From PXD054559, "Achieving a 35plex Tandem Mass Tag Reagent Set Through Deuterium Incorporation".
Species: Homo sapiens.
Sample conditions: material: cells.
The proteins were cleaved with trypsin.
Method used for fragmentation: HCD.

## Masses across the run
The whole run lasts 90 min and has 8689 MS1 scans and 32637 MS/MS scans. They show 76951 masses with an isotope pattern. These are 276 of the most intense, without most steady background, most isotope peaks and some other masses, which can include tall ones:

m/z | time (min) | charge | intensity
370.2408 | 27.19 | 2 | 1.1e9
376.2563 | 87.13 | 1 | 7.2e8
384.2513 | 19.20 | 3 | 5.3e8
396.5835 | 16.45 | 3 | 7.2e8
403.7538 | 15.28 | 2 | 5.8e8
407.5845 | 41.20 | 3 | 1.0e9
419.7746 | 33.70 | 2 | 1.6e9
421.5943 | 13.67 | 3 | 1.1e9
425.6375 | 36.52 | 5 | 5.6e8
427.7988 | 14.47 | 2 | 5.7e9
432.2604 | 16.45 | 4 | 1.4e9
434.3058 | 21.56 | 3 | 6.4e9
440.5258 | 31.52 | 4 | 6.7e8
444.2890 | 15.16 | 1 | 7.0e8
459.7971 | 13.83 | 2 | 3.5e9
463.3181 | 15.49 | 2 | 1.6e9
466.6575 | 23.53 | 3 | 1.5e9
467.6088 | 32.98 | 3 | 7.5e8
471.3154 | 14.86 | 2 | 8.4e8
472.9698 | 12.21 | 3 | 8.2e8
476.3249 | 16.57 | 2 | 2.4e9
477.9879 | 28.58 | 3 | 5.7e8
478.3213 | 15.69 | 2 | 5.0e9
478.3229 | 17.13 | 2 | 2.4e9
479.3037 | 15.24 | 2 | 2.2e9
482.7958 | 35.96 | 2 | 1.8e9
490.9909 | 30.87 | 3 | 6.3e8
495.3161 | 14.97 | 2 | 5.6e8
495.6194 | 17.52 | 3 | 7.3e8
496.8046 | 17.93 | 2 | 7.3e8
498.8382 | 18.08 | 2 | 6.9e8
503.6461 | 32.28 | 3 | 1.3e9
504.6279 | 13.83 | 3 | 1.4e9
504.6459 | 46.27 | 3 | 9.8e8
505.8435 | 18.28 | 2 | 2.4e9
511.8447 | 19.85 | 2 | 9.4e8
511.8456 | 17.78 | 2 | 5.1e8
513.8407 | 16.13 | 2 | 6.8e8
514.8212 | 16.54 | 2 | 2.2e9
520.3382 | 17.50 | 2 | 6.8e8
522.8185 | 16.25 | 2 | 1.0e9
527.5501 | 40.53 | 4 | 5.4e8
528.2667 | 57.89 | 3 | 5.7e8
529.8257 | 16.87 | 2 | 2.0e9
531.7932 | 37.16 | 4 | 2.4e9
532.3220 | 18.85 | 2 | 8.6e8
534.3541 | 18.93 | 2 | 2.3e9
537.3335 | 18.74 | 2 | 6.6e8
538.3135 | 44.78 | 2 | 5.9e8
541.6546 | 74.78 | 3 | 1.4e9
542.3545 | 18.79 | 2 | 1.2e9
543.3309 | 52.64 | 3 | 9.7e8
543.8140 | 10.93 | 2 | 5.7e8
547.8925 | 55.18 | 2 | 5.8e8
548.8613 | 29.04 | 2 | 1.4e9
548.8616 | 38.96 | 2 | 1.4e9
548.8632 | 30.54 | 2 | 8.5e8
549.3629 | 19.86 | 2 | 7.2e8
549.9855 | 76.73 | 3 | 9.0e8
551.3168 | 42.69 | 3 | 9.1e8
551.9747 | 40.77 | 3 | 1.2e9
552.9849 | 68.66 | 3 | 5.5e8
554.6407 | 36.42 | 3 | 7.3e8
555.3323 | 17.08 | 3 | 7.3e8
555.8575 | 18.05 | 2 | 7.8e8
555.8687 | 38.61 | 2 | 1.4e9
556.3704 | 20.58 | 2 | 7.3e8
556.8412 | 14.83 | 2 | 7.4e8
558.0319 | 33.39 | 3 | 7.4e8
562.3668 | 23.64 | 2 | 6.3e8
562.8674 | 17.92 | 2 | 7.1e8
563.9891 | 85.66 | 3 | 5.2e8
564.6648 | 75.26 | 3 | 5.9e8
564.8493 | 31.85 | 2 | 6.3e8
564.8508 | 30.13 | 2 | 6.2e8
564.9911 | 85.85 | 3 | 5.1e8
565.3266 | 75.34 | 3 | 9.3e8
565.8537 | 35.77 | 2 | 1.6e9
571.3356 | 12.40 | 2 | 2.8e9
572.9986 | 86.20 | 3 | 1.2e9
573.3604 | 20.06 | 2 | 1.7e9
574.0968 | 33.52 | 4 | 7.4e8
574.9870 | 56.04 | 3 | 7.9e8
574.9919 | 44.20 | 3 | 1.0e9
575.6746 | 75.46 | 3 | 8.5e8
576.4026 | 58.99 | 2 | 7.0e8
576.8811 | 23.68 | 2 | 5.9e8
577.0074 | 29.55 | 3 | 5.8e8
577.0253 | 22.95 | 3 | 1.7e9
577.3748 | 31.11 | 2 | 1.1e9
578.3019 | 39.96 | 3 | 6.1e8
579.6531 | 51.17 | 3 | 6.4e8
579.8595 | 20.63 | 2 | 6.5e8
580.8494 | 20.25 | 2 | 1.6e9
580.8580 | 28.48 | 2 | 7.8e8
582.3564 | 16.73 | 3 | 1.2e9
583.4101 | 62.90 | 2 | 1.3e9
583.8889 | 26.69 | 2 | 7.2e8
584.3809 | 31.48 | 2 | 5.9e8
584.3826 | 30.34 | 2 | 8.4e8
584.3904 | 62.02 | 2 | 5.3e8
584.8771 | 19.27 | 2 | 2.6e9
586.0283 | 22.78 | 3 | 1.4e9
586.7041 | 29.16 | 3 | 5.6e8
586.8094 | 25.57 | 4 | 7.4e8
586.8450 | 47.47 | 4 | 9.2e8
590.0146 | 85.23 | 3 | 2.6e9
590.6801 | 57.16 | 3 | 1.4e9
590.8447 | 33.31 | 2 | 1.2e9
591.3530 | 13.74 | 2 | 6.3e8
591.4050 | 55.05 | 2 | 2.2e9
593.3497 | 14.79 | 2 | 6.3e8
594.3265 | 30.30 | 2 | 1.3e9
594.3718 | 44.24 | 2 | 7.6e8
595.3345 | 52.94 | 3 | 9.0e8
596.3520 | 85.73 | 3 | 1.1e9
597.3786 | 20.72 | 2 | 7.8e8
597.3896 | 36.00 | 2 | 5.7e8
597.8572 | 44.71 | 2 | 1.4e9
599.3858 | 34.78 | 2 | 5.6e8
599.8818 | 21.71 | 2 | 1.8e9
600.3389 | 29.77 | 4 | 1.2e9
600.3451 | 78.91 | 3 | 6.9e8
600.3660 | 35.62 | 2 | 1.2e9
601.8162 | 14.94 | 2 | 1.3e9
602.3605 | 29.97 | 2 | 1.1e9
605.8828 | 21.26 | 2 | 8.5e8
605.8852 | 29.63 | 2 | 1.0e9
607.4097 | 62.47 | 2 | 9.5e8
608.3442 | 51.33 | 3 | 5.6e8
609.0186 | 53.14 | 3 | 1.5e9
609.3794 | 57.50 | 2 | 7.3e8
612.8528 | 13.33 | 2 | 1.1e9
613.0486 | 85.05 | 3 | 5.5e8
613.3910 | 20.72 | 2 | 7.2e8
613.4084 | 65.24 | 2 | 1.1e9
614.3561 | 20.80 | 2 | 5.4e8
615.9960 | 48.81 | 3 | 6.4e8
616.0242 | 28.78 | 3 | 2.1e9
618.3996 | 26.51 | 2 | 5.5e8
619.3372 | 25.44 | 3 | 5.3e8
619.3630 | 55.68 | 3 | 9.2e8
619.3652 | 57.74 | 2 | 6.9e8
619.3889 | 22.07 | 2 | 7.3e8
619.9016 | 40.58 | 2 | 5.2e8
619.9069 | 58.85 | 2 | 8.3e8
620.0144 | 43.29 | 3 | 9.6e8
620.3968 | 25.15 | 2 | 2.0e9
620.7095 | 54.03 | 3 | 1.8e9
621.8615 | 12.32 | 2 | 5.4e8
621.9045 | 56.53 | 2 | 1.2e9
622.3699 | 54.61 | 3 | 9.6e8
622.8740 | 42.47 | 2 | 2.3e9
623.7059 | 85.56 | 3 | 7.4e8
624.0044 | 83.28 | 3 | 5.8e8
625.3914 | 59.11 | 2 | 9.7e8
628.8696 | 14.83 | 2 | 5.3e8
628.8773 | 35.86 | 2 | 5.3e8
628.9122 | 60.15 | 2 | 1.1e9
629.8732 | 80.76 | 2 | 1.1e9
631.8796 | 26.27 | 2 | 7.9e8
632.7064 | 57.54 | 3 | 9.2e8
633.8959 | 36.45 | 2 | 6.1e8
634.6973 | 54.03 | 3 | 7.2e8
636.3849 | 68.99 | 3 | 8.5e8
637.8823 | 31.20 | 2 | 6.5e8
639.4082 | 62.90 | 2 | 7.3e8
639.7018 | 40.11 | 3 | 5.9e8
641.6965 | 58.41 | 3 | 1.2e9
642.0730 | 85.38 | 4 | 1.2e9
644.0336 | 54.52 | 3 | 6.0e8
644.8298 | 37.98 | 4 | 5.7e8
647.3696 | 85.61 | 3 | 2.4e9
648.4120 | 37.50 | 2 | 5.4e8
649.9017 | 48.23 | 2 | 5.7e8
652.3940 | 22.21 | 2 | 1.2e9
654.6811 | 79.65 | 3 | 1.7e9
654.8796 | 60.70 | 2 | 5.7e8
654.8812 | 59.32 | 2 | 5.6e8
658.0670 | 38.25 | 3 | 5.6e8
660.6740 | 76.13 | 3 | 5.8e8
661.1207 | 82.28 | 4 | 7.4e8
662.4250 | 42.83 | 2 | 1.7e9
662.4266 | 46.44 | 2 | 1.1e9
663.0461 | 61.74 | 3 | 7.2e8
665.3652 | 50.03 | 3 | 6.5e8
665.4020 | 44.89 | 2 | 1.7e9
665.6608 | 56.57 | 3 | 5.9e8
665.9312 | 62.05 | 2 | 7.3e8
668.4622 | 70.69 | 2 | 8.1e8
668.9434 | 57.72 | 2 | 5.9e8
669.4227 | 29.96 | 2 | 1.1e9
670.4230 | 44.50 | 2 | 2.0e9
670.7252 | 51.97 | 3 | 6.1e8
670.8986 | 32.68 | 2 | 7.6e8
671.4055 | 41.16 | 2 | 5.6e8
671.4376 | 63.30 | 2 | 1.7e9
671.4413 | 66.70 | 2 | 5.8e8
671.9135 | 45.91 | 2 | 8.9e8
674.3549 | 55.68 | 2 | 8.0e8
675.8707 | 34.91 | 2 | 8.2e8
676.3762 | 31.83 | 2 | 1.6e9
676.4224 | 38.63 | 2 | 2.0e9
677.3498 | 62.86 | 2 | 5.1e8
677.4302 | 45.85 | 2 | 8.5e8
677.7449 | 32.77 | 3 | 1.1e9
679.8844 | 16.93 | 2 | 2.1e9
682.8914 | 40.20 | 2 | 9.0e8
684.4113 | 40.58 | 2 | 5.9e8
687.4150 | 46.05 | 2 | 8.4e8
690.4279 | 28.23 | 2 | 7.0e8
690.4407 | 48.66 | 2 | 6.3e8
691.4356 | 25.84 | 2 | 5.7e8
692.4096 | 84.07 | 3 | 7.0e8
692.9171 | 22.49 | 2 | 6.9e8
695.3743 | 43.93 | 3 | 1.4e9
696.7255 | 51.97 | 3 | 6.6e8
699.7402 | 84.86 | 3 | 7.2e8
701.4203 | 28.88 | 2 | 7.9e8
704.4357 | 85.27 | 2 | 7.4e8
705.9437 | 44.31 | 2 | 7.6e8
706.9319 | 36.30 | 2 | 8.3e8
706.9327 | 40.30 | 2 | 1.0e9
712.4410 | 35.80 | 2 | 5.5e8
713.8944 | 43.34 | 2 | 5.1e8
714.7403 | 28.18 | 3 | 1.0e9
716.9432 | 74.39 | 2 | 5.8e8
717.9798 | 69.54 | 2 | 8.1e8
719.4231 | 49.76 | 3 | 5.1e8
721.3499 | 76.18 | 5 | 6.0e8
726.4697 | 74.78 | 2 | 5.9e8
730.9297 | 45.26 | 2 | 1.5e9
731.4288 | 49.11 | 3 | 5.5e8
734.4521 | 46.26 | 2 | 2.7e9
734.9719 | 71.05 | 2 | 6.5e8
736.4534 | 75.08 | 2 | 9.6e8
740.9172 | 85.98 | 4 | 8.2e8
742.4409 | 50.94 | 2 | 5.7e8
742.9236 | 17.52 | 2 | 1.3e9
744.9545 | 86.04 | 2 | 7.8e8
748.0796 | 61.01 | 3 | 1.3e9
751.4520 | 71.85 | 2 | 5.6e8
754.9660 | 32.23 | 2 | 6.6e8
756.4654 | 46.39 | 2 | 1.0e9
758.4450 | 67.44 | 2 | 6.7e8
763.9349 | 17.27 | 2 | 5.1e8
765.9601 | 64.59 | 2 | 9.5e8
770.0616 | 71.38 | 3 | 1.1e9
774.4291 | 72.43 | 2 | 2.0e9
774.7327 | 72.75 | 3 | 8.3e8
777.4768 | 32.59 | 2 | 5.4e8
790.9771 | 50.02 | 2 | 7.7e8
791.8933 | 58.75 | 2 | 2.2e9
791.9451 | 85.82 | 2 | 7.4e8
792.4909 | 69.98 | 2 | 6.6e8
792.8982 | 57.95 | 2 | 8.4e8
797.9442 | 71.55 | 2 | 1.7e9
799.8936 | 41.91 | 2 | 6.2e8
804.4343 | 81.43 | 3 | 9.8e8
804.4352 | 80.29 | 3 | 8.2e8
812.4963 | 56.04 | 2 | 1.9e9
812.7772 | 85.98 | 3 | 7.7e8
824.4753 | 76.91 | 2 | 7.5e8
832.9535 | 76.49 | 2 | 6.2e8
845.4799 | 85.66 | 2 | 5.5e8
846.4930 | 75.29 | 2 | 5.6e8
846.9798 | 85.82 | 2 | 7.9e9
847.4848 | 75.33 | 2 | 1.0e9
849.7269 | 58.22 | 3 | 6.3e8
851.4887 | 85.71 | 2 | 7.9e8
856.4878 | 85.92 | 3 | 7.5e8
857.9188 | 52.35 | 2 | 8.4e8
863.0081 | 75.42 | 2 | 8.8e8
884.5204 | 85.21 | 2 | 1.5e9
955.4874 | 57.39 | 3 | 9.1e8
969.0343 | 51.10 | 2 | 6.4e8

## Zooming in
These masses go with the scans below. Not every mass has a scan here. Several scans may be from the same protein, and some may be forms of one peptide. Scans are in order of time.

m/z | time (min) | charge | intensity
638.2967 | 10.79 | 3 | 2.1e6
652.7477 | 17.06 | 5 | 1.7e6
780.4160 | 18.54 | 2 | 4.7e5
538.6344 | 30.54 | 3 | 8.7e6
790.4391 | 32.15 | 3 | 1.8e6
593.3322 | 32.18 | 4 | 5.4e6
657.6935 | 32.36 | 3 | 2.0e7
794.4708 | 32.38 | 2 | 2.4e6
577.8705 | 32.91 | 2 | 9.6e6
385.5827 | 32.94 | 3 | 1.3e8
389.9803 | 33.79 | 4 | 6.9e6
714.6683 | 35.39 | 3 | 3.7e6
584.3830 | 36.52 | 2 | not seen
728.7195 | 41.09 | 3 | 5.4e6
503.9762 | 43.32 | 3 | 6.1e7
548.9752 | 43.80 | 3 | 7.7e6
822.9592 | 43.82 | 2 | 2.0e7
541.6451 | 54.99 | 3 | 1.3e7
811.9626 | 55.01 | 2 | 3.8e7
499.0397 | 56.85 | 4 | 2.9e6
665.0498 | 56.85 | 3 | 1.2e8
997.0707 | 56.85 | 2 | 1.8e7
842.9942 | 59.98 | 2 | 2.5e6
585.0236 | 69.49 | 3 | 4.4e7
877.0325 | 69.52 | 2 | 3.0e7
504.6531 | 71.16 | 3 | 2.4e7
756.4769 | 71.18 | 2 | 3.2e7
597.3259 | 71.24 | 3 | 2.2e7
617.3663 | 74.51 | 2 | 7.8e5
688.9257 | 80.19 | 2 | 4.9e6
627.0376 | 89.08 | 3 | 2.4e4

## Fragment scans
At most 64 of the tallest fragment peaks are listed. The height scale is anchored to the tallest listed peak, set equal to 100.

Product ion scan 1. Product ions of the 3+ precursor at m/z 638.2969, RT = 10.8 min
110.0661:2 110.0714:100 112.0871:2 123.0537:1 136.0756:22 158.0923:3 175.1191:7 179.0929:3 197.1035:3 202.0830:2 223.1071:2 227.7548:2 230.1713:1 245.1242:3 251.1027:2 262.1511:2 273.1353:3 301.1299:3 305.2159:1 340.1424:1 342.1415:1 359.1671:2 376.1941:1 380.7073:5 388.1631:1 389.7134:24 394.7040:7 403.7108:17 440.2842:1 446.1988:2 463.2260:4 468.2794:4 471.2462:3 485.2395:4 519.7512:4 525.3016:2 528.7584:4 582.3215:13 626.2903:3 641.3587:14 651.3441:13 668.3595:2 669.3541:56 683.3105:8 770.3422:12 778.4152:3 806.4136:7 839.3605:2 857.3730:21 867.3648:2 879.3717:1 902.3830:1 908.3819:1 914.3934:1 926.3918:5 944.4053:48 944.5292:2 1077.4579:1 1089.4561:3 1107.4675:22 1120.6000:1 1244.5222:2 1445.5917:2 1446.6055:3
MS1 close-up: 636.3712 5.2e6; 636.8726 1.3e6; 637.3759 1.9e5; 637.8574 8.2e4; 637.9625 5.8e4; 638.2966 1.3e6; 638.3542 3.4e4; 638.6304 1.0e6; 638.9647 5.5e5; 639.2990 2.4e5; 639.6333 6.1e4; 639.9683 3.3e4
Fragment assignments: y1 175.12, y2 262.15, y3 376.19, y4 463.23, y5 626.29, y6 683.31, y7 770.34, y8 857.37, y9 944.41, y10 1107.47, y11 1244.52, y14 1445.59, b1 468.28, b2 525.30, b3 582.32, b4 669.35, b5 806.41, b5++ 403.71, b6++ 485.24, b7++ 528.76, y1-NH3 158.09, y2-NH3 245.12, y3-NH3 359.17, y4-NH3 446.20, y8-H2O 839.36, y9-H2O 926.39, y10-H2O 1089.46, b4-H2O 651.34, b5-H2O++ 394.70, b7-H2O++ 519.75, a1 440.28, a4 641.36, a5 778.42, int(SN) 202.08, int(YS-CO) 223.11, int(YS) 251.10, int(HY-CO) 273.14, int(HY) 301.13, int(SHY) 388.16, H immonium 110.07, R-NH3 immonium 112.09, Y immonium 136.08, intact tag 305.22, y14 13C 1446.61
Ranked matches:
1. (tmtpro)-YGGSHYSSSGYSNSR, almost certain
From: Serine/arginine-rich splicing factor 8 (SRSF8, Q9BRL6)

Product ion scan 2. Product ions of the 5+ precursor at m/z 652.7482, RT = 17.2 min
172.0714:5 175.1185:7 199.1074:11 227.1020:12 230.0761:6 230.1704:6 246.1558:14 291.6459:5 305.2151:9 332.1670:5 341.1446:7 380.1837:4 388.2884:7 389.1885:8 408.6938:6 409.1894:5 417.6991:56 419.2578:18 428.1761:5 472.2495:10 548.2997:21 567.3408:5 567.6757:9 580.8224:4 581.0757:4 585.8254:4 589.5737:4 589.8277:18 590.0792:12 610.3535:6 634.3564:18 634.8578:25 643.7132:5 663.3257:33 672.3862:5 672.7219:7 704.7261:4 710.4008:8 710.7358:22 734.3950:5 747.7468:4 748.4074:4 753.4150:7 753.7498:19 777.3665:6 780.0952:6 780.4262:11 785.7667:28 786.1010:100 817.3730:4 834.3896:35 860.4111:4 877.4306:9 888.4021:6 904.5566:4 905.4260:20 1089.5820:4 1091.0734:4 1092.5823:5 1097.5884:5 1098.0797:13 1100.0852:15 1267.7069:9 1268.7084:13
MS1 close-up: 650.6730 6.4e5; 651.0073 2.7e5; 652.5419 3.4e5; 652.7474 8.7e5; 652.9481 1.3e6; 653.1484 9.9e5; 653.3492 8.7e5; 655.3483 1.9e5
Fragment assignments: y1 175.12, y2 246.16, y4 472.25, y5 904.56, y7++ 585.83, y8 1267.71, y8++ 634.36, y9+++ 567.34, y10+++ 610.35, y12+++ 672.39, y13+++ 710.40, y14+++ 753.42, y15+++ 785.77, b1 419.26, b2 548.30, b3 663.33, b4 777.37, b5 834.39, b6 905.43, b6-NH3 888.40, a6 877.43, int(PEN) 341.14, int(PENS) 428.18, intact tag 305.22, y9+++ 13C 567.68, y8++ 13C 634.86, y12+++ 13C 672.72, y8 13C 1268.71
Ranked matches:
1. (tmtpro)-NEDNGAPENSVEK(tmtpro)PHEK(tmtpro)PEAR, almost certain
From: La-related protein 4 (LARP4, Q71RC2)

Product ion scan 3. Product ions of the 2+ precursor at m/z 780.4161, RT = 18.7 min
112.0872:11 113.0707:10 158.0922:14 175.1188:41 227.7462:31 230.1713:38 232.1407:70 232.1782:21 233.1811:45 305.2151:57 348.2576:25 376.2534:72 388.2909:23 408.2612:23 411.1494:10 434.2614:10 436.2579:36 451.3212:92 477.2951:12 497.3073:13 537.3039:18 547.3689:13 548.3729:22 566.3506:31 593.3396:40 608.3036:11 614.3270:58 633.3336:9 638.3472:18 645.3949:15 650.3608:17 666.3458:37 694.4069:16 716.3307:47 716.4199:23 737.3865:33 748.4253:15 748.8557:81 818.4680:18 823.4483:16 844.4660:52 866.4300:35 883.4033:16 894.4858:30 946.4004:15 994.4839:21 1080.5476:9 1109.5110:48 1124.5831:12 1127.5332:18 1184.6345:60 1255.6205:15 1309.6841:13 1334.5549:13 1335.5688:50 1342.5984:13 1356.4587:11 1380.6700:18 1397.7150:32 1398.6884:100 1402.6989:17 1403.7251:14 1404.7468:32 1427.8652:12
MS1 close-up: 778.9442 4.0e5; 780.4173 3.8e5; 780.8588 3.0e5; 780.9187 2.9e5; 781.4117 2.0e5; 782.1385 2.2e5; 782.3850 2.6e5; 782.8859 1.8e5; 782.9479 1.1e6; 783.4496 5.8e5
Fragment assignments: y1 451.32, y2 566.35, y3 694.41, y4 823.45, y5 894.49, y7 1124.58, b1 436.26, b2 537.30, b3 666.35, b4 737.39, b5 866.43, b6 994.48, b7 1109.51, a1 408.26, a3 638.35, intact tag 305.22
Ranked matches:
1. (tmtpro)-MTEAEQDK(tmtpro), almost certain
From: Protein Niban 2 (NIBAN2, Q96TA1)

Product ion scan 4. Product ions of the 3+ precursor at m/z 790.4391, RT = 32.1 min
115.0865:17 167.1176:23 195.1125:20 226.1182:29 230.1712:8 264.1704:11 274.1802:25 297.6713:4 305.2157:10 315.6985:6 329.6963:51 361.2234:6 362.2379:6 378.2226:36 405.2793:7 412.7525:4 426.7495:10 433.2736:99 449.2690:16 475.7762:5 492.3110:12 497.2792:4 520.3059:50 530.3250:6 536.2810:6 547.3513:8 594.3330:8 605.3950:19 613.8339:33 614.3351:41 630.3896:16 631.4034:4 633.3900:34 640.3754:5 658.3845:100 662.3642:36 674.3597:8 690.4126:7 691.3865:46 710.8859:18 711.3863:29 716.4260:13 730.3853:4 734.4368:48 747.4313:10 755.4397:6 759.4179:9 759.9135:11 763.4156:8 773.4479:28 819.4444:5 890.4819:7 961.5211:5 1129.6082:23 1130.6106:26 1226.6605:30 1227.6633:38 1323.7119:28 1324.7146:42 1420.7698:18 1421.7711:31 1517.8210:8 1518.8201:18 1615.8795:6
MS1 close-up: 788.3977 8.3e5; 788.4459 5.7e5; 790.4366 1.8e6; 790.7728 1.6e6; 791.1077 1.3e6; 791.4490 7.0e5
Fragment assignments: y5 497.28, y6 594.33, y6++ 297.67, y7 691.39, y8 819.44, y9 890.48, y10 961.52, y12 1129.61, y13 1226.66, y13++ 613.83, y14 1323.71, y14++ 662.36, y15 1420.77, y15++ 710.89, y16 1517.82, y16++ 759.42, b1 433.27, b2 530.33, b3 658.38, b4 755.44, y7-NH3 674.36, b3-H2O 640.38, a1 405.28, a3 630.39, int(PP-CO) 167.12, int(PP) 195.11, int(PQ) 226.12, int(PPAAAQ) 536.28, intact tag 305.22, y13++ 13C 614.34, y15++ 13C 711.39, y16++ 13C 759.91, y12 13C 1130.61, y13 13C 1227.66, y14 13C 1324.71
Ranked matches:
1. (tmtpro)-QPQPPPPPPPAAAQPPPGAPR, almost certain
From: Striatin-interacting protein 1 (STRIP1, Q5VSL9)

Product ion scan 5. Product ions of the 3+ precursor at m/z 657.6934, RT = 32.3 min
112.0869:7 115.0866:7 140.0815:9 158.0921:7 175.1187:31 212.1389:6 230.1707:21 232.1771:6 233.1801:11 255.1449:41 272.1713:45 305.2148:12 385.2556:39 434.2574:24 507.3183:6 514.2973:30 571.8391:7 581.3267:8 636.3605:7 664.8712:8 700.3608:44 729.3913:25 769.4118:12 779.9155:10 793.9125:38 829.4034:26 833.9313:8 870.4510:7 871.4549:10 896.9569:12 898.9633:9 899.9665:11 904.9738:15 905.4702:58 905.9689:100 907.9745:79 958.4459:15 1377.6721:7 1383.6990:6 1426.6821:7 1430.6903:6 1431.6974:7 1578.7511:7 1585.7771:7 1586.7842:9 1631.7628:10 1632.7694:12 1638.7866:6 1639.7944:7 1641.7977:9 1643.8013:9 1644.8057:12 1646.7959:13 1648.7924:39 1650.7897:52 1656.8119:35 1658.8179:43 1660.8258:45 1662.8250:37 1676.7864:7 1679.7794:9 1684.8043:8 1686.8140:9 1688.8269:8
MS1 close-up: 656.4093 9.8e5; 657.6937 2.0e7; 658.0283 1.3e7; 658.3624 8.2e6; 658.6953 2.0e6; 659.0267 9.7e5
Fragment assignments: y1 175.12, y2 272.17, y3 385.26, y4 514.30, y6 700.36, y7 829.40, y8 958.45, y10++ 769.41, b1 434.26, b2 581.33, b3++ 507.32, b4++ 571.84, b5++ 636.36, b6++ 664.87, b7++ 729.39, b8++ 793.91, y1-NH3 158.09, y2-NH3 255.14, R-NH3 immonium 112.09, intact tag 305.21
Ranked matches:
1. (tmtpro)-EFK(tmtpro)EEGEEIPR, almost certain
From: Apoptotic chromatin condensation inducer in the nucleus (ACIN1, Q9UKV3)

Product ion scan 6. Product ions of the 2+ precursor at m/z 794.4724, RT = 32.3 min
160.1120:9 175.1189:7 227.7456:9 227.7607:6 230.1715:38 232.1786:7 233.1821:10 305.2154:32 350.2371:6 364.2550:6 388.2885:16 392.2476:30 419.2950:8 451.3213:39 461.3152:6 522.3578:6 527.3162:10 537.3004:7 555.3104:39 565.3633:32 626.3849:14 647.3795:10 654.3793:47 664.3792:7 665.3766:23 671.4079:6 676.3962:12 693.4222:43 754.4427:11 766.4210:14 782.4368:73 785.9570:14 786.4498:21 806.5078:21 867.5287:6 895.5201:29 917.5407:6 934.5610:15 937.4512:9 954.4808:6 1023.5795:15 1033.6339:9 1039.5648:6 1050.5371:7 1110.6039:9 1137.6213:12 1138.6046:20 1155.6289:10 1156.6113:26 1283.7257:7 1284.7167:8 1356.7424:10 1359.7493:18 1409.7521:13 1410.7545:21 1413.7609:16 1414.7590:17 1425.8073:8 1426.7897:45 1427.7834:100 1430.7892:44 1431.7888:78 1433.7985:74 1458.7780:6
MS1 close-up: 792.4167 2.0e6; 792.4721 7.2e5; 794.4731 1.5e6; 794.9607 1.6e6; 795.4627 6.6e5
Fragment assignments: y1 451.32, y2 565.36, y3 693.42, y4 806.51, y5 934.56, y6 1033.63, b1 392.25, b2 555.31, b3 654.38, b4 782.44, b5 895.52, b6 1023.58, b7 1137.62, y3-NH3 676.40, y5-NH3 917.54, b2-H2O 537.30, a1 364.26, a2 527.32, a3 626.38, a4 754.44, a5 867.53, precursor-NH3++ 785.96, intact tag 305.22
Ranked matches:
1. (tmtpro)-SYVQIQNK(tmtpro), almost certain
From: Nuclear exosome regulator NRDE2 (NRDE2, Q9H7Z3)

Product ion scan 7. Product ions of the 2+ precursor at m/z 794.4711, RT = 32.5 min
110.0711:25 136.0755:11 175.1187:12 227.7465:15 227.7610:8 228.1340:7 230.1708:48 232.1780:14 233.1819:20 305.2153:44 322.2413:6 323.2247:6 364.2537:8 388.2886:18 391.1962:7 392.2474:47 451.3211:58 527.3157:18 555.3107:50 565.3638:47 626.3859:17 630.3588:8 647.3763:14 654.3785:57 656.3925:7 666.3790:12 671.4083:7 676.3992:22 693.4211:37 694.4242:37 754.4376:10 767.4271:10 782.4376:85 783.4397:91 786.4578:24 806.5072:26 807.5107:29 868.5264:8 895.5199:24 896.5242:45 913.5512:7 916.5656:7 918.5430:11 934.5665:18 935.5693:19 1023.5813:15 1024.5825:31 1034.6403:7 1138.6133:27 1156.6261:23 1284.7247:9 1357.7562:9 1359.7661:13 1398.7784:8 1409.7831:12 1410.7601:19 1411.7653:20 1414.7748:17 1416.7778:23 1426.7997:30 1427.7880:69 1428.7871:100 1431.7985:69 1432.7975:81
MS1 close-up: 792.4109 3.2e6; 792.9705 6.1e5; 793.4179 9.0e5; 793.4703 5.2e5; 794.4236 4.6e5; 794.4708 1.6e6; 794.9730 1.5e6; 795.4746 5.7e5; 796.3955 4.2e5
The same precursor as scan 6 and at about the same time. Shared peaks include that scan's b4, b5, b6, y1, y2, y3, y4 and y5.
Fragment assignments: y1 451.32, y2 565.36, y3 693.42, y4 806.51, y5 934.57, b1 392.25, b2 555.31, b3 654.38, b4 782.44, b5 895.52, b6 1023.58, y3-NH3 676.40, a1 364.25, a2 527.32, a3 626.39, a4 754.44, int(YVQ) 391.20, Y immonium 136.08, intact tag 305.22, y5 13C 935.57
Ranked matches:
1. (tmtpro)-SYVQIQNK(tmtpro), almost certain
From: Nuclear exosome regulator NRDE2 (NRDE2, Q9H7Z3)

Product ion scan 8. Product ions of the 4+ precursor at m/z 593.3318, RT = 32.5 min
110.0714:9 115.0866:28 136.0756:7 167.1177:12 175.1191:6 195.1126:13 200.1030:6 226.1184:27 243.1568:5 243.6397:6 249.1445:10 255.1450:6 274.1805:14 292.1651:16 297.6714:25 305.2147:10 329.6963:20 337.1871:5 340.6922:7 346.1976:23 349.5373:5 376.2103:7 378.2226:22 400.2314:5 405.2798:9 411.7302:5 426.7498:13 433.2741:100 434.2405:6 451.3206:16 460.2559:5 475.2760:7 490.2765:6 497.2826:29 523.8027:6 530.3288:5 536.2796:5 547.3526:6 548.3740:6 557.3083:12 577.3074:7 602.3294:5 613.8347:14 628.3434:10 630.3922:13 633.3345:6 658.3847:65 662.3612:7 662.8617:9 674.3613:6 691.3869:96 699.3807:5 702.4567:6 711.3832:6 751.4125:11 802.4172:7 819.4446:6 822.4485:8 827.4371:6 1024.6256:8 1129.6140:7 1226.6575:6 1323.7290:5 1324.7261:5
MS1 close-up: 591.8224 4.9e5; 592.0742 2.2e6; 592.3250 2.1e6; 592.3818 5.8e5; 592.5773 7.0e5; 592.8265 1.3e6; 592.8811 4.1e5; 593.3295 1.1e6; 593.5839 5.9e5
Fragment assignments: y1 175.12, y4 400.23, y5 497.28, y5++ 249.14, y6++ 297.67, y7 691.39, y7++ 346.20, y8 819.44, y12 1129.61, y13 1226.66, y13++ 613.83, y14 1323.73, y14++ 662.36, b1 433.27, b2 530.33, b3 658.38, y2-NH3 255.15, y6-NH3 577.31, y7-NH3 674.36, y8-NH3 802.42, a1 405.28, a3 630.39, int(PP-CO) 167.12, int(PP) 195.11, int(AQ) 200.10, int(PQ) 226.12, int(PPP) 292.17, int(PPAA) 337.19, int(PPPAA) 434.24, int(PPPPA) 460.26, int(PPAAAQ) 536.28, int(PPPPPA) 557.31, intact tag 305.21, y14++ 13C 662.86, y14 13C 1324.73
Ranked matches:
1. (tmtpro)-QPQPPPPPPPAAAQPPPGAPR selected as M+1, almost certain
From: Striatin-interacting protein 1 (STRIP1, Q5VSL9)

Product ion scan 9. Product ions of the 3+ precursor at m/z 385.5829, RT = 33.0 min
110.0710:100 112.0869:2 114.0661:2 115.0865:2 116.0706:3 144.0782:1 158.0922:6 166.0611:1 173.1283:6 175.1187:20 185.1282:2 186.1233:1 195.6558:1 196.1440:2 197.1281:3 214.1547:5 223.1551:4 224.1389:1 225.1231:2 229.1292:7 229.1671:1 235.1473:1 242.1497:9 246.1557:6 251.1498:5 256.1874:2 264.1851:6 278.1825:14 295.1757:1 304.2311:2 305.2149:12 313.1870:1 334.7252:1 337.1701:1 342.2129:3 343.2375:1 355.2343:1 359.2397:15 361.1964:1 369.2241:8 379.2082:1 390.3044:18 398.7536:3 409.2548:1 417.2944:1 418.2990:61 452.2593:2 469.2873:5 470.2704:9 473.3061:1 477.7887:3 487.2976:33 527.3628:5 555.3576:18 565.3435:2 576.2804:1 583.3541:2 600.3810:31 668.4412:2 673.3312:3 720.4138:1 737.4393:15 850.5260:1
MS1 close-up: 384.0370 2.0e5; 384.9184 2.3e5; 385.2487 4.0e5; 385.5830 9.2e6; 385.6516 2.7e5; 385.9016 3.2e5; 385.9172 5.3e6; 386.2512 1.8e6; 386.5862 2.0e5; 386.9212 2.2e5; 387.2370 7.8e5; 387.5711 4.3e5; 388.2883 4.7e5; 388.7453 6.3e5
Fragment assignments: y1 175.12, y2 246.16, y3 359.24, y4 487.30, y5 600.38, y6 737.44, y6++ 369.22, b1 418.30, b2 555.36, b2++ 278.18, b3 668.44, b3++ 334.73, b4++ 398.75, y1-NH3 158.09, y2-NH3 229.13, y3-NH3 342.21, y4-H2O 469.29, y4-NH3 470.27, y5-NH3 583.35, y6-NH3 720.41, a1 390.30, a2 527.36, int(IA) 185.13, int(LQ-CO) 214.15, int(HL-CO) 223.16, int(LQ) 242.15, int(HL) 251.15, int(QIA) 313.19, int(LQI) 355.23, int(HLQ) 379.21, H immonium 110.07, R-NH3 immonium 112.09, intact tag 305.21
Ranked matches:
1. (tmtpro)-IHLQIAR, almost certain
From: DNA-directed RNA polymerase II subunit GRINL1A, isoforms 4/5 (POLR2M, Q6EEV4)

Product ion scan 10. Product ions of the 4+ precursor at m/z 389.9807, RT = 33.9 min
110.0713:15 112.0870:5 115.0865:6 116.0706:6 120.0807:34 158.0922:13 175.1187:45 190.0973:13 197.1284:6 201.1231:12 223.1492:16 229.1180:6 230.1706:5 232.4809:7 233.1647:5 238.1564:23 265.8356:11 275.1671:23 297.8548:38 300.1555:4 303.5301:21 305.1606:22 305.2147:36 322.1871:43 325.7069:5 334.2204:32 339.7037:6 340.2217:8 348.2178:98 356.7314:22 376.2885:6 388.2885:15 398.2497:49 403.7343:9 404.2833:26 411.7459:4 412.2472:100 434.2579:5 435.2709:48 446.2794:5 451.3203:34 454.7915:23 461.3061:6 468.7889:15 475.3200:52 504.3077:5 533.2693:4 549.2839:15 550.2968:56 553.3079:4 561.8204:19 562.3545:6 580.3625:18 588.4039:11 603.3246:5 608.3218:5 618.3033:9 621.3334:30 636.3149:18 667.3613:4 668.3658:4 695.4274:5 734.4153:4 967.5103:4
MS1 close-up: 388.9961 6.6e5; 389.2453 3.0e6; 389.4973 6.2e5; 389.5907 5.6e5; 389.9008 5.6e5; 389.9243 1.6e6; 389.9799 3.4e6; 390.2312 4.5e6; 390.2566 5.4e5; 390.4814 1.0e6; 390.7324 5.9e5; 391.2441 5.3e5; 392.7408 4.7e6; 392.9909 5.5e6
Fragment assignments: y1 175.12, y2 322.19, y3 435.27, y4 550.30, y5 621.33, y6 734.42, b3 695.43, b3++ 348.22, b3+++ 232.48, b4++ 412.25, b4+++ 275.17, b5++ 468.79, b6++ 504.31, b7++ 561.82, y1-NH3 158.09, y2-NH3 305.16, y4-NH3 533.27, y5-H2O 603.32, b3-NH3++ 339.70, b4-NH3++ 403.73, b7-NH3++ 553.31, int(DL-CO) 201.12, int(DL) 229.12, int(IAD) 300.16, H immonium 110.07, R-NH3 immonium 112.09, F immonium 120.08, intact tag 305.21
Ranked matches:
1. (tmtpro)-RPHQIADLFR, almost certain
From: Mitochondrial amidoxime-reducing component 1 (MTARC1, Q5VT66)

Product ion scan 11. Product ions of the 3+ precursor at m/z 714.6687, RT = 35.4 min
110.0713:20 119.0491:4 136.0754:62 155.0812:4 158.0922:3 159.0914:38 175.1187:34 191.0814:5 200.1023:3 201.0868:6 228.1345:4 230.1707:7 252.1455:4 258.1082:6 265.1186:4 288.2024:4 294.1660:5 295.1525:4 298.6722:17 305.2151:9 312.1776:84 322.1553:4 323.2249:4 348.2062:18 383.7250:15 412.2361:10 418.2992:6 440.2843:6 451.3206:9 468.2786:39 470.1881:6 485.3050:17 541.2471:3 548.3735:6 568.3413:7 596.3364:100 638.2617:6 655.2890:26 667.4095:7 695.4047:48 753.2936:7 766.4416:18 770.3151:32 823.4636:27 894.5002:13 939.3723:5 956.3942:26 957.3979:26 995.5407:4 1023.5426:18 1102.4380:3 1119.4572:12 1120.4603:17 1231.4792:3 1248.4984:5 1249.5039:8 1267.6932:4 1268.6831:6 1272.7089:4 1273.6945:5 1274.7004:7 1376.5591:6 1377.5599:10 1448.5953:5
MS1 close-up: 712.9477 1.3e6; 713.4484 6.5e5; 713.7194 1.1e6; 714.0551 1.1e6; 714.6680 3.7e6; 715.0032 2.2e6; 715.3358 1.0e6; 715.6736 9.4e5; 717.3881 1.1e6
Fragment assignments: y1 175.12, y2 312.18, y4 541.25, y5 655.29, y6 770.32, y7 956.39, y8 1119.46, y9 1248.50, y11 1376.56, b1 468.28, b2 596.34, b3 695.40, b4 766.44, b5 823.46, b6 894.50, b7 1023.54, y1-NH3 158.09, y2-H2O 294.17, y2-NH3 295.15, y5-NH3 638.26, y6-NH3 753.29, y7-NH3 939.37, y7-NH3++ 470.19, y8-NH3 1102.44, y9-NH3 1231.48, a1 440.28, a2 568.34, a3 667.41, a7 995.54, int(AGA) 200.10, int(AE) 201.09, int(QV) 228.13, int(GAE) 258.11, H immonium 110.07, Y immonium 136.08, W immonium 159.09, intact tag 305.22, y7 13C 957.40, y8 13C 1120.46
Ranked matches:
1. (tmtpro)-YQVAGAEYWDNNDHR, almost certain
From: Protein phosphatase 1 regulatory subunit 3D (PPP1R3D, O95685)

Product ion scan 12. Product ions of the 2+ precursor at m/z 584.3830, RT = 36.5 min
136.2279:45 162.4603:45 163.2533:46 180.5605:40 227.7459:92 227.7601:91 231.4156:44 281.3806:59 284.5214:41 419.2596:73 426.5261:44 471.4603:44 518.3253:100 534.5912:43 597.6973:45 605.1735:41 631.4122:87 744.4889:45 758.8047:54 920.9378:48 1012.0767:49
Fragment assignments: no ion series assigned
Ranked matches: none found

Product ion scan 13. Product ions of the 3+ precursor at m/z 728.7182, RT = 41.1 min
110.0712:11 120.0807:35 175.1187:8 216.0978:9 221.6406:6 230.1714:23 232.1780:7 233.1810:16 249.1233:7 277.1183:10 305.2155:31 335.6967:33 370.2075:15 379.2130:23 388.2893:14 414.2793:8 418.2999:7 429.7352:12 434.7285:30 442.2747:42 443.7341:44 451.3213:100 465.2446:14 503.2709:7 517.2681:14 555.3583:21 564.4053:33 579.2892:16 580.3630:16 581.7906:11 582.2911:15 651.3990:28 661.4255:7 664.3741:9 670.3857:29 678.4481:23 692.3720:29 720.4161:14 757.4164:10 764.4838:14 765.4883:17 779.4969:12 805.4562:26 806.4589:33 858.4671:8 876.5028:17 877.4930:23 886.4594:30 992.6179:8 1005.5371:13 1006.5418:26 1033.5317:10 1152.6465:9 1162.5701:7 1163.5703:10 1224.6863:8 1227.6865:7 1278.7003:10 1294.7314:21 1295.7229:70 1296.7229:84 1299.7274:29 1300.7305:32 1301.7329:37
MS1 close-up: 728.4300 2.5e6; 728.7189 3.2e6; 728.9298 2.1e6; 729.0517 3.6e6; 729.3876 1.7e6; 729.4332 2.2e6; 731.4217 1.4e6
Fragment assignments: y1 451.32, y2 564.41, y3 678.45, y4 779.50, b1 442.27, b1++ 221.64, b2 555.36, b3 670.39, b3++ 335.70, b4 757.42, b4++ 379.21, b5 886.46, b5++ 443.73, b6 1033.53, b6++ 517.27, b7 1162.57, b7++ 581.79, y3-NH3 661.43, b4-H2O++ 370.21, b5-H2O++ 434.73, a1 414.28, a5 858.47, int(NT) 216.10, int(EF-CO) 249.12, int(EF) 277.12, H immonium 110.07, F immonium 120.08, intact tag 305.22, b7++ 13C 582.29, b7 13C 1163.57
Ranked matches:
1. (tmtpro)-HIDSEFEENTNLK(tmtpro), almost certain
From: Swi5-dependent recombination DNA repair protein 1 homolog (SFR1, Q86XK3)
Likely also present: (tmtpro)-C(cam)NLLAEK(tmtpro) (2+, m/z 728.43): b2 579.29, y2 580.36, y3 651.40, b3 692.37, y4 764.48, b4 805.46, b6 1005.54

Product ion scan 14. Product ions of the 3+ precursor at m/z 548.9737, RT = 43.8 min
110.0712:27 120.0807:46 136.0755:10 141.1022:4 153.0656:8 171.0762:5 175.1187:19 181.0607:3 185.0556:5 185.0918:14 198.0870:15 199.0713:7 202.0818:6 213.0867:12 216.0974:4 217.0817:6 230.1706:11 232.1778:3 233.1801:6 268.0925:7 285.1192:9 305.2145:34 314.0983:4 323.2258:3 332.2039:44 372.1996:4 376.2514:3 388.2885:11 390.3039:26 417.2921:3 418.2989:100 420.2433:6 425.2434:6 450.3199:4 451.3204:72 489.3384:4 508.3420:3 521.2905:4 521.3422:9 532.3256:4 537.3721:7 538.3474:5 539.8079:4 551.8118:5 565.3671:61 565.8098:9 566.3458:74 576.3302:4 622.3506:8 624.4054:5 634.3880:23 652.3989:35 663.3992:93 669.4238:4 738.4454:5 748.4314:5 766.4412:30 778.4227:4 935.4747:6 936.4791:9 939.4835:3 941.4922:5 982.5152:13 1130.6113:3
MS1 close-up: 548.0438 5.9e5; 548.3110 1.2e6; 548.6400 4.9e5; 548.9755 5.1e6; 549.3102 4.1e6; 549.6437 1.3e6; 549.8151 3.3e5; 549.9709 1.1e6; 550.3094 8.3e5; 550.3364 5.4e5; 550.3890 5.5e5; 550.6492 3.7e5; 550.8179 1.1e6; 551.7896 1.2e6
Fragment assignments: y1 451.32, y2 566.35, y3 663.40, y3++ 332.20, y4 778.42, b1 418.30, b2 565.37, b3 652.40, b4 766.44, b6 982.52, b3-H2O 634.39, b4-H2O 748.43, a1 390.30, a2 537.37, a3 624.41, a4 738.45, int(DP-CO) 185.09, int(NT-H2O) 198.09, int(TD-H2O) 199.07, int(SN) 202.08, int(DP) 213.09, int(NT) 216.10, int(TD) 217.08, F immonium 120.08, intact tag 305.21
Ranked matches:
1. (tmtpro)-IFSNTDPDK(tmtpro), almost certain
From: Endoribonuclease LACTB2 (LACTB2, Q53H82)

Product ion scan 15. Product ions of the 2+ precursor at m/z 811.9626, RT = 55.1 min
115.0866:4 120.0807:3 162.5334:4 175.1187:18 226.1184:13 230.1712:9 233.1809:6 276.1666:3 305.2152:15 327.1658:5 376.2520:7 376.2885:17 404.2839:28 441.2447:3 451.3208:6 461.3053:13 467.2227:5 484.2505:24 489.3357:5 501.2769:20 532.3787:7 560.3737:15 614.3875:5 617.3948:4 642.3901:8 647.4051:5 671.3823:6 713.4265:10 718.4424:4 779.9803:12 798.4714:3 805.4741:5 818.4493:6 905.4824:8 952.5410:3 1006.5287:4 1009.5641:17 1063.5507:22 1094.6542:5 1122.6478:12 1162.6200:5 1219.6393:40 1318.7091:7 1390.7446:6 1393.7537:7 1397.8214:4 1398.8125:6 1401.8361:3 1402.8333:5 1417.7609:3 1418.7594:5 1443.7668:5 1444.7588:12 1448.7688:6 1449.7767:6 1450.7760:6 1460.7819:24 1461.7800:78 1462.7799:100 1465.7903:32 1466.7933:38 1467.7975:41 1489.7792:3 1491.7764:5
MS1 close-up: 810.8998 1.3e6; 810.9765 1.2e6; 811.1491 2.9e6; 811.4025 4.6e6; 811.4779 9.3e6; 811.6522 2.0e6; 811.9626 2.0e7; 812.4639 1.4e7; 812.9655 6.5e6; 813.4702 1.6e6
Fragment assignments: y1 175.12, y2 276.17, y4 501.28, y6 671.38, y7 818.45, y8 905.48, y9 1006.53, y10 1063.55, y11 1162.62, y12 1219.64, b1 404.28, b2 461.31, b3 560.37, b4 617.39, b5 718.44, b6 805.47, b7 952.54, b8 1009.56, b9 1122.65, y4-NH3 484.25, a1 376.29, a3 532.38, a9 1094.65, int(PQT) 327.17, F immonium 120.08, intact tag 305.22
Ranked matches:
1. (tmtpro)-VGVGTSFGLPQTR, almost certain
From: Lipopolysaccharide-responsive and beige-like anchor protein (LRBA, P50851)

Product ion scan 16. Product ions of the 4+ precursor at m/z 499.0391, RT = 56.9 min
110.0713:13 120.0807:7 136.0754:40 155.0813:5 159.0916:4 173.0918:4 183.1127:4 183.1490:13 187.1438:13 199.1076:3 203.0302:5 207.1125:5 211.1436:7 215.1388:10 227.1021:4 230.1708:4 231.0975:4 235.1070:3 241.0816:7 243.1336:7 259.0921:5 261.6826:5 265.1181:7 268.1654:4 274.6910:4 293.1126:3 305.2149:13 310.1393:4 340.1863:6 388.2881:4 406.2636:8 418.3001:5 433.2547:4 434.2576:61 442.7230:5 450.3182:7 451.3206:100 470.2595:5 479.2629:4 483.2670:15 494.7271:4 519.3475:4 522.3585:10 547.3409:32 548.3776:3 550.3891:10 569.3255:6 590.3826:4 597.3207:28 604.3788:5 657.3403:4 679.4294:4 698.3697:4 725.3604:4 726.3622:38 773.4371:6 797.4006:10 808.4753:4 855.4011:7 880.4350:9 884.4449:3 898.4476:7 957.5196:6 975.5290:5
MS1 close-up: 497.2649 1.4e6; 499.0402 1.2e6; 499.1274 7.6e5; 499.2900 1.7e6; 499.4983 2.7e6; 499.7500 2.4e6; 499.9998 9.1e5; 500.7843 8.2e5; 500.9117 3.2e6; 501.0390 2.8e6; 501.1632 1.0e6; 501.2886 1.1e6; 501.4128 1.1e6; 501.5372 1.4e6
Fragment assignments: y1 451.32, y2 550.39, y3 679.43, y4 808.48, b1 434.26, b2 547.34, b4 773.44, b6 975.53, b6-H2O 957.52, a1 406.26, a2 519.35, int(IPE) 340.19, intact tag 305.21
Ranked matches:
1. (tmtpro)-EIPETTPIEEVK(tmtpro), almost certain
From: La-related protein 4 (LARP4, Q71RC2)

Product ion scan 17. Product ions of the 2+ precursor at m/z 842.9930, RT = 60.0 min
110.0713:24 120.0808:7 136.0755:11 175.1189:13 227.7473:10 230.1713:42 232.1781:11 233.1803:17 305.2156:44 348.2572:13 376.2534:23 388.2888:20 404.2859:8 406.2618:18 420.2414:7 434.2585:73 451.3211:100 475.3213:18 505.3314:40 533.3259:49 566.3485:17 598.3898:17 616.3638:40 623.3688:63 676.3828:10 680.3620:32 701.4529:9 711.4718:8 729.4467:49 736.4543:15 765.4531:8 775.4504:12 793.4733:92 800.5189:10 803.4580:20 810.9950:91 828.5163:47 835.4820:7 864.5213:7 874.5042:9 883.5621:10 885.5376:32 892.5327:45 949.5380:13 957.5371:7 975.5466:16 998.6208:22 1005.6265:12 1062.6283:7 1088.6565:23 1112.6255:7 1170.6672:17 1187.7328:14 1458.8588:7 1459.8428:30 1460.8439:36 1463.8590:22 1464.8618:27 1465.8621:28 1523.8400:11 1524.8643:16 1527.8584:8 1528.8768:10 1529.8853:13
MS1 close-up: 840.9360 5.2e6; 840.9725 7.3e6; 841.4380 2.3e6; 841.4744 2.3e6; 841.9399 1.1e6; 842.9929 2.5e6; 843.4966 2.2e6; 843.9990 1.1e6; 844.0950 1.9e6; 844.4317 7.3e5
Fragment assignments: y1 451.32, y2 566.35, y3 623.37, y4 736.45, y5 793.47, y7 1005.63, b1 434.26, b2 533.33, b3 680.36, b6 949.54, b7 1062.63, y9-CH4SO 1187.73, b3-CH4SO 616.36, b4-CH4SO 729.45, b5-CH4SO 828.52, b5-H2O 874.50, b6-CH4SO 885.54, b7-CH4SO 998.62, b9-CH4SO 1170.67, a1 406.26, a2 505.33, precursor-CH4SO++ 811.00, intact tag 305.22
Ranked matches:
1. (tmtpro)-EVM(ox)LVGIGDK(tmtpro), almost certain
From: ATP synthase F(1) complex subunit gamma, mitochondrial (ATP5F1C, P36542)

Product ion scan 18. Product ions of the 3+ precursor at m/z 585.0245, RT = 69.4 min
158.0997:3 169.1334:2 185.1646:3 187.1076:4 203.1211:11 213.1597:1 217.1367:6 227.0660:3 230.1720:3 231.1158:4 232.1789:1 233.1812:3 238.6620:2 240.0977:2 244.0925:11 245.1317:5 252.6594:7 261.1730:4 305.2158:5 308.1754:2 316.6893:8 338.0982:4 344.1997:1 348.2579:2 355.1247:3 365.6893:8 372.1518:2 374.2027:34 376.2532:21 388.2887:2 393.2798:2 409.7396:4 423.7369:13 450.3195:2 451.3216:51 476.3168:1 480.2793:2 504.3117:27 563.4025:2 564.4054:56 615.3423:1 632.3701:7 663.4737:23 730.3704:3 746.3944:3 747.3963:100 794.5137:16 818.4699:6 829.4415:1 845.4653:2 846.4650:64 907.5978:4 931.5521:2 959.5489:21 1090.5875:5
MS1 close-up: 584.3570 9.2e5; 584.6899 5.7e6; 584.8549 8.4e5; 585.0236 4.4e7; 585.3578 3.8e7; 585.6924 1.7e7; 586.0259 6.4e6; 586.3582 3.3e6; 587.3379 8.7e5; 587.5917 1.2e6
Fragment assignments: y1 451.32, y2 564.41, y3 663.47, y4 794.51, y5 907.60, b1 376.25, b2 504.31, b3 632.37, b4 747.40, b5 846.47, b6 959.55, b7 1090.59, b3-NH3 615.34, b4-NH3 730.37, b5-NH3 829.44, a1 348.26, a2 476.32, a5 818.47, a6 931.55, int(VI-CO) 185.16, int(MV-CO) 203.12, int(VI) 213.16, int(IM-CO) 217.14, int(MV) 231.12, int(QD) 244.09, int(IM) 245.13, int(VIM) 344.20, int(QQD) 372.15, intact tag 305.22
Ranked matches:
1. (tmtpro)-AQQDVIMVLK(tmtpro), almost certain
From: Lipopolysaccharide-responsive and beige-like anchor protein (LRBA, P50851)

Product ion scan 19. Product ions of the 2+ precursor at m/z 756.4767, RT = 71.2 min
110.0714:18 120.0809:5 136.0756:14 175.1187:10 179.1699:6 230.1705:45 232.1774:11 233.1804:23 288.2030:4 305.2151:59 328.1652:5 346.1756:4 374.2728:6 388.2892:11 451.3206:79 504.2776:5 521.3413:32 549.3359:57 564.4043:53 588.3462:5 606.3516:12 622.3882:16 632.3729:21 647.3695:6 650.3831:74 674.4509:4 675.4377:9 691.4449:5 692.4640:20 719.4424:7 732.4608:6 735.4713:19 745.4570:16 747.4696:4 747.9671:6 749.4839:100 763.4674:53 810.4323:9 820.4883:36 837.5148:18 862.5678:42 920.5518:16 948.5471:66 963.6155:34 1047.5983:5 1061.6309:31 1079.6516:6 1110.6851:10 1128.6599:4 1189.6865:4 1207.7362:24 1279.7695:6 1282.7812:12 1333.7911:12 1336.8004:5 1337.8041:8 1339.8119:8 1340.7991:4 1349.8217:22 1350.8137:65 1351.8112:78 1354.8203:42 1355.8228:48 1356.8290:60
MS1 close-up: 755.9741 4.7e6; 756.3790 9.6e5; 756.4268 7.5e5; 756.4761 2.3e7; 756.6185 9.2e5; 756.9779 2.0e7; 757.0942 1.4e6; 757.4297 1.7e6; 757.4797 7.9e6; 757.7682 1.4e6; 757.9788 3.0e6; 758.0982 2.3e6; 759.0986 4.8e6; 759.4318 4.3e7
Fragment assignments: y1 451.32, y2 564.40, y3 692.46, y4 749.48, y5 862.57, y6 963.62, y7 1110.69, b2 549.34, b3 650.38, b4 763.47, b5 820.49, b6 948.55, b7 1061.63, y3-H2O 674.45, y3-NH3 675.44, y4-NH3 732.46, b3-H2O 632.37, b4-H2O 745.46, a1 374.27, a2 521.34, a3 622.39, a4 735.47, a6 920.55, precursor-H2O++ 747.47, precursor-NH3++ 747.97, F immonium 120.08, intact tag 305.22
Ranked matches:
1. (tmtpro)-PFTLGQLK(tmtpro), almost certain
From: Apoptotic chromatin condensation inducer in the nucleus (ACIN1, Q9UKV3)

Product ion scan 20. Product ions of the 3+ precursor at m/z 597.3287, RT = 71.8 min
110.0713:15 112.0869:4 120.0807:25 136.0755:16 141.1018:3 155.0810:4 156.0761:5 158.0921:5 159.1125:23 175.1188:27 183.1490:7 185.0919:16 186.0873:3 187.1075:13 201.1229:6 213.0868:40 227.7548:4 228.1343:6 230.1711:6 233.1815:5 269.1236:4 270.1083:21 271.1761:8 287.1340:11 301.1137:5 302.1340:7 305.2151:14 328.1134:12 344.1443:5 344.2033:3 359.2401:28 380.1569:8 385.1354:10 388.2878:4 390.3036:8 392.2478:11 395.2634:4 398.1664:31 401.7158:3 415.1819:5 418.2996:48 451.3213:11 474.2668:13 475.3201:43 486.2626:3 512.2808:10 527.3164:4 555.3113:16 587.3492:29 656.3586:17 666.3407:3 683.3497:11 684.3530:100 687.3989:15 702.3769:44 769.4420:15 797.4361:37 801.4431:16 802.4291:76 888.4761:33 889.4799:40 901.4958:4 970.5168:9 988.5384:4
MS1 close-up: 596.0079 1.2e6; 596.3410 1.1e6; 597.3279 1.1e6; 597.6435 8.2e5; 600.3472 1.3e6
Fragment assignments: y1 175.12, y3 359.24, y4 474.27, y5 587.35, y6 702.38, y7 801.44, y8 888.48, b1 418.30, b2 475.32, b4 687.40, b5 802.43, b6 901.50, y1-NH3 158.09, y2-NH3 271.18, b7-H2O 970.52, a1 390.30, int(GPD) 270.11, int(DVS) 302.13, int(PDD) 328.11, int(DID) 344.14, int(GPDD) 385.14, int(DIDA) 415.18, R-NH3 immonium 112.09, intact tag 305.22, y8 13C 889.48
Ranked matches:
1. (tmtpro)-LGPDDVSVDIDAIR selected as M+1, almost certain
From: Ubiquitin-protein ligase E3A (UBE3A, Q05086)

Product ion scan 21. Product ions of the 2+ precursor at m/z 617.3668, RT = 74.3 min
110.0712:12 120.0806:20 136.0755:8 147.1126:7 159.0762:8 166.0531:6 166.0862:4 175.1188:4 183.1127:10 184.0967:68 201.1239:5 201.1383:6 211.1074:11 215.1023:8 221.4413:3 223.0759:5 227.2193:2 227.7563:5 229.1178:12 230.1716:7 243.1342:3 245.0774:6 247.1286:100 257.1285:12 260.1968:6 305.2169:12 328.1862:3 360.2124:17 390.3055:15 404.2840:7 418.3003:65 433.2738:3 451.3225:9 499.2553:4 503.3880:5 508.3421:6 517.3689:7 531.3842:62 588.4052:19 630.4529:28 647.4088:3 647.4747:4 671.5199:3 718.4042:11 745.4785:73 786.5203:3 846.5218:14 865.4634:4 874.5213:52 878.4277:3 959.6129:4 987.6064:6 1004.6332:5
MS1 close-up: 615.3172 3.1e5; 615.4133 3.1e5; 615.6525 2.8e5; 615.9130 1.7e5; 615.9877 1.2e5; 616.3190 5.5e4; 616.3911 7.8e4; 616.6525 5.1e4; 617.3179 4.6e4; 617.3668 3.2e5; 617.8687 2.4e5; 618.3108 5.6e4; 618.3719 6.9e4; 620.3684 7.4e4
Fragment assignments: no ion series assigned
Ranked matches: unassigned

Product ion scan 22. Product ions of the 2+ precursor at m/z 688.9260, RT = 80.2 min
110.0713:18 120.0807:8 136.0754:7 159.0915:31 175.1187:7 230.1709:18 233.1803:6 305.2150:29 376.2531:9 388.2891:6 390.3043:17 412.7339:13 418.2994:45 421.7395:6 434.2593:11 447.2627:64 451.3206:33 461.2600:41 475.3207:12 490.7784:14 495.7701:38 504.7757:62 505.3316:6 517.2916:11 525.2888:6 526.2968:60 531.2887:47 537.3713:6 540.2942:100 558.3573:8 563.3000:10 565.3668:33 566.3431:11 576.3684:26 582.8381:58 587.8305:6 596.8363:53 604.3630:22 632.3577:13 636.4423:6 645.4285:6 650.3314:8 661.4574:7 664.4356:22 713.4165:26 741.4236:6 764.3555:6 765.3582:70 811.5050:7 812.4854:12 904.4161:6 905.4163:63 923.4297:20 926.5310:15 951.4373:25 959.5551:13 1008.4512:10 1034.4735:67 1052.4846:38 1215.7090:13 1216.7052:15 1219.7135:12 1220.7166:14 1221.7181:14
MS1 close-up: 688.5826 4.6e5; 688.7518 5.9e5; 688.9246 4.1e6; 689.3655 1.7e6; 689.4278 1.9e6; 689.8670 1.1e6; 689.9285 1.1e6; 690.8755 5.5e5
Fragment assignments: y1 451.32, y2 565.37, y3 664.44, y6 959.56, b1 418.30, b2 475.32, b4 713.42, b5 812.49, b6 926.53, a1 390.30, H immonium 110.07, intact tag 305.22
Ranked matches:
1. (tmtpro)-IGHTVNK(tmtpro), about even
2. (tmtpro)-IGTHVNK(tmtpro), less likely
From: Transcription elongation factor A N-terminal and central domain-containing protein 2 (TCEANC2, Q96MN5), if the peptide is right

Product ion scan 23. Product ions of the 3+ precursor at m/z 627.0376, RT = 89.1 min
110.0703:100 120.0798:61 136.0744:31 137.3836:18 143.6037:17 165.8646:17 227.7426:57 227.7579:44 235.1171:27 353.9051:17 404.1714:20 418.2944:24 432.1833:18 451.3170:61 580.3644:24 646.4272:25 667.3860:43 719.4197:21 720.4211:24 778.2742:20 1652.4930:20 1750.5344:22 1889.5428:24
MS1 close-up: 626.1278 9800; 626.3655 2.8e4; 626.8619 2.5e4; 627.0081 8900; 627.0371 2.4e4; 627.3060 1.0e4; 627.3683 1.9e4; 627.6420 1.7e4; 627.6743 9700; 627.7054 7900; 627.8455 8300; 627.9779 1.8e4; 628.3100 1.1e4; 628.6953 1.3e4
Fragment assignments: no ion series assigned
Ranked matches: unassigned

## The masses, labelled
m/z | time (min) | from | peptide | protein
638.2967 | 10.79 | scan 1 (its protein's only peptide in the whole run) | (tmtpro)-YGGSHYSSSGYSNSR | SRSF8 (rests on one peptide)
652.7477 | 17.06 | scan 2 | (tmtpro)-NEDNGAPENSVEK(tmtpro)PHEK(tmtpro)PEAR | LARP4
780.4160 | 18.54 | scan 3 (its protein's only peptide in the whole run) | (tmtpro)-MTEAEQDK(tmtpro) | NIBAN2 (rests on one peptide)
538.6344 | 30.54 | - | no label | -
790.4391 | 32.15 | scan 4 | (tmtpro)-QPQPPPPPPPAAAQPPPGAPR | STRIP1
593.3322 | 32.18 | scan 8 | (tmtpro)-QPQPPPPPPPAAAQPPPGAPR selected as M+1 | STRIP1
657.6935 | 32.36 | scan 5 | (tmtpro)-EFK(tmtpro)EEGEEIPR | ACIN1
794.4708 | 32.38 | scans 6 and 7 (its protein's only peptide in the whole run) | (tmtpro)-SYVQIQNK(tmtpro) | NRDE2 (rests on one peptide)
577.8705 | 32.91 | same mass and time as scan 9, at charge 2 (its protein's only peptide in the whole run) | (tmtpro)-IHLQIAR | POLR2M (rests on one peptide)
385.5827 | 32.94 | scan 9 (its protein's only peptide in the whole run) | (tmtpro)-IHLQIAR | POLR2M (rests on one peptide)
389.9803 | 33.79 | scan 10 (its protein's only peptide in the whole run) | (tmtpro)-RPHQIADLFR | MTARC1 (rests on one peptide)
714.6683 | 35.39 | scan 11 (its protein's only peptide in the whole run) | (tmtpro)-YQVAGAEYWDNNDHR | PPP1R3D (rests on one peptide)
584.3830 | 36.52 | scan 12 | no label | -
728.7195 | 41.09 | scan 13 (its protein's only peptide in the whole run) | (tmtpro)-HIDSEFEENTNLK(tmtpro) | SFR1 (rests on one peptide)
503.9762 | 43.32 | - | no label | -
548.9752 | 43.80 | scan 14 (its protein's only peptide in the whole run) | (tmtpro)-IFSNTDPDK(tmtpro) | LACTB2 (rests on one peptide)
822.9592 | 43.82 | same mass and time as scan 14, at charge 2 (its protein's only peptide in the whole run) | (tmtpro)-IFSNTDPDK(tmtpro) | LACTB2 (rests on one peptide)
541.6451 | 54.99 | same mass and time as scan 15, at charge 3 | (tmtpro)-VGVGTSFGLPQTR | LRBA
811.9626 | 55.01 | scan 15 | (tmtpro)-VGVGTSFGLPQTR | LRBA
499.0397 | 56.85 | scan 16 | (tmtpro)-EIPETTPIEEVK(tmtpro) | LARP4
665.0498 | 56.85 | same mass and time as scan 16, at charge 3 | (tmtpro)-EIPETTPIEEVK(tmtpro) | LARP4
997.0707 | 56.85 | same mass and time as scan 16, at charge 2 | (tmtpro)-EIPETTPIEEVK(tmtpro) | LARP4
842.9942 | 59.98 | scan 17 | (tmtpro)-EVM(ox)LVGIGDK(tmtpro) | ATP5F1C
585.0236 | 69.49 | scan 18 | (tmtpro)-AQQDVIMVLK(tmtpro) | LRBA
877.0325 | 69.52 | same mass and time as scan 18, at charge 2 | (tmtpro)-AQQDVIMVLK(tmtpro) | LRBA
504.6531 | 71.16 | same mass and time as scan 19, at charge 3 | (tmtpro)-PFTLGQLK(tmtpro) | ACIN1
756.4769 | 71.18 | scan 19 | (tmtpro)-PFTLGQLK(tmtpro) | ACIN1
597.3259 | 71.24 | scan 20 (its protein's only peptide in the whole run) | (tmtpro)-LGPDDVSVDIDAIR selected as M+1 | UBE3A (rests on one peptide)
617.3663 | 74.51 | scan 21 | no label | -
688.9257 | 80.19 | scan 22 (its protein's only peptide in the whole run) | (tmtpro)-IGHTVNK(tmtpro) (uncertain) | TCEANC2, if the peptide is right (rests on one peptide)
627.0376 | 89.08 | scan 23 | no label | -

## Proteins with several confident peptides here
- Scans 2 and 16: 2 peptides of La-related protein 4 (LARP4, Q71RC2). These scans cover residues 205-216 and 651-671 of its 724 residues.
- Scans 5 and 19: 2 peptides of Apoptotic chromatin condensation inducer in the nucleus (ACIN1, Q9UKV3). These scans cover residues 303-313 and 1022-1029 of its 1341 residues.
- Scans 15 and 18: 2 peptides of Lipopolysaccharide-responsive and beige-like anchor protein (LRBA, P50851). These scans cover residues 2183-2195 and 2504-2513 of its 2863 residues.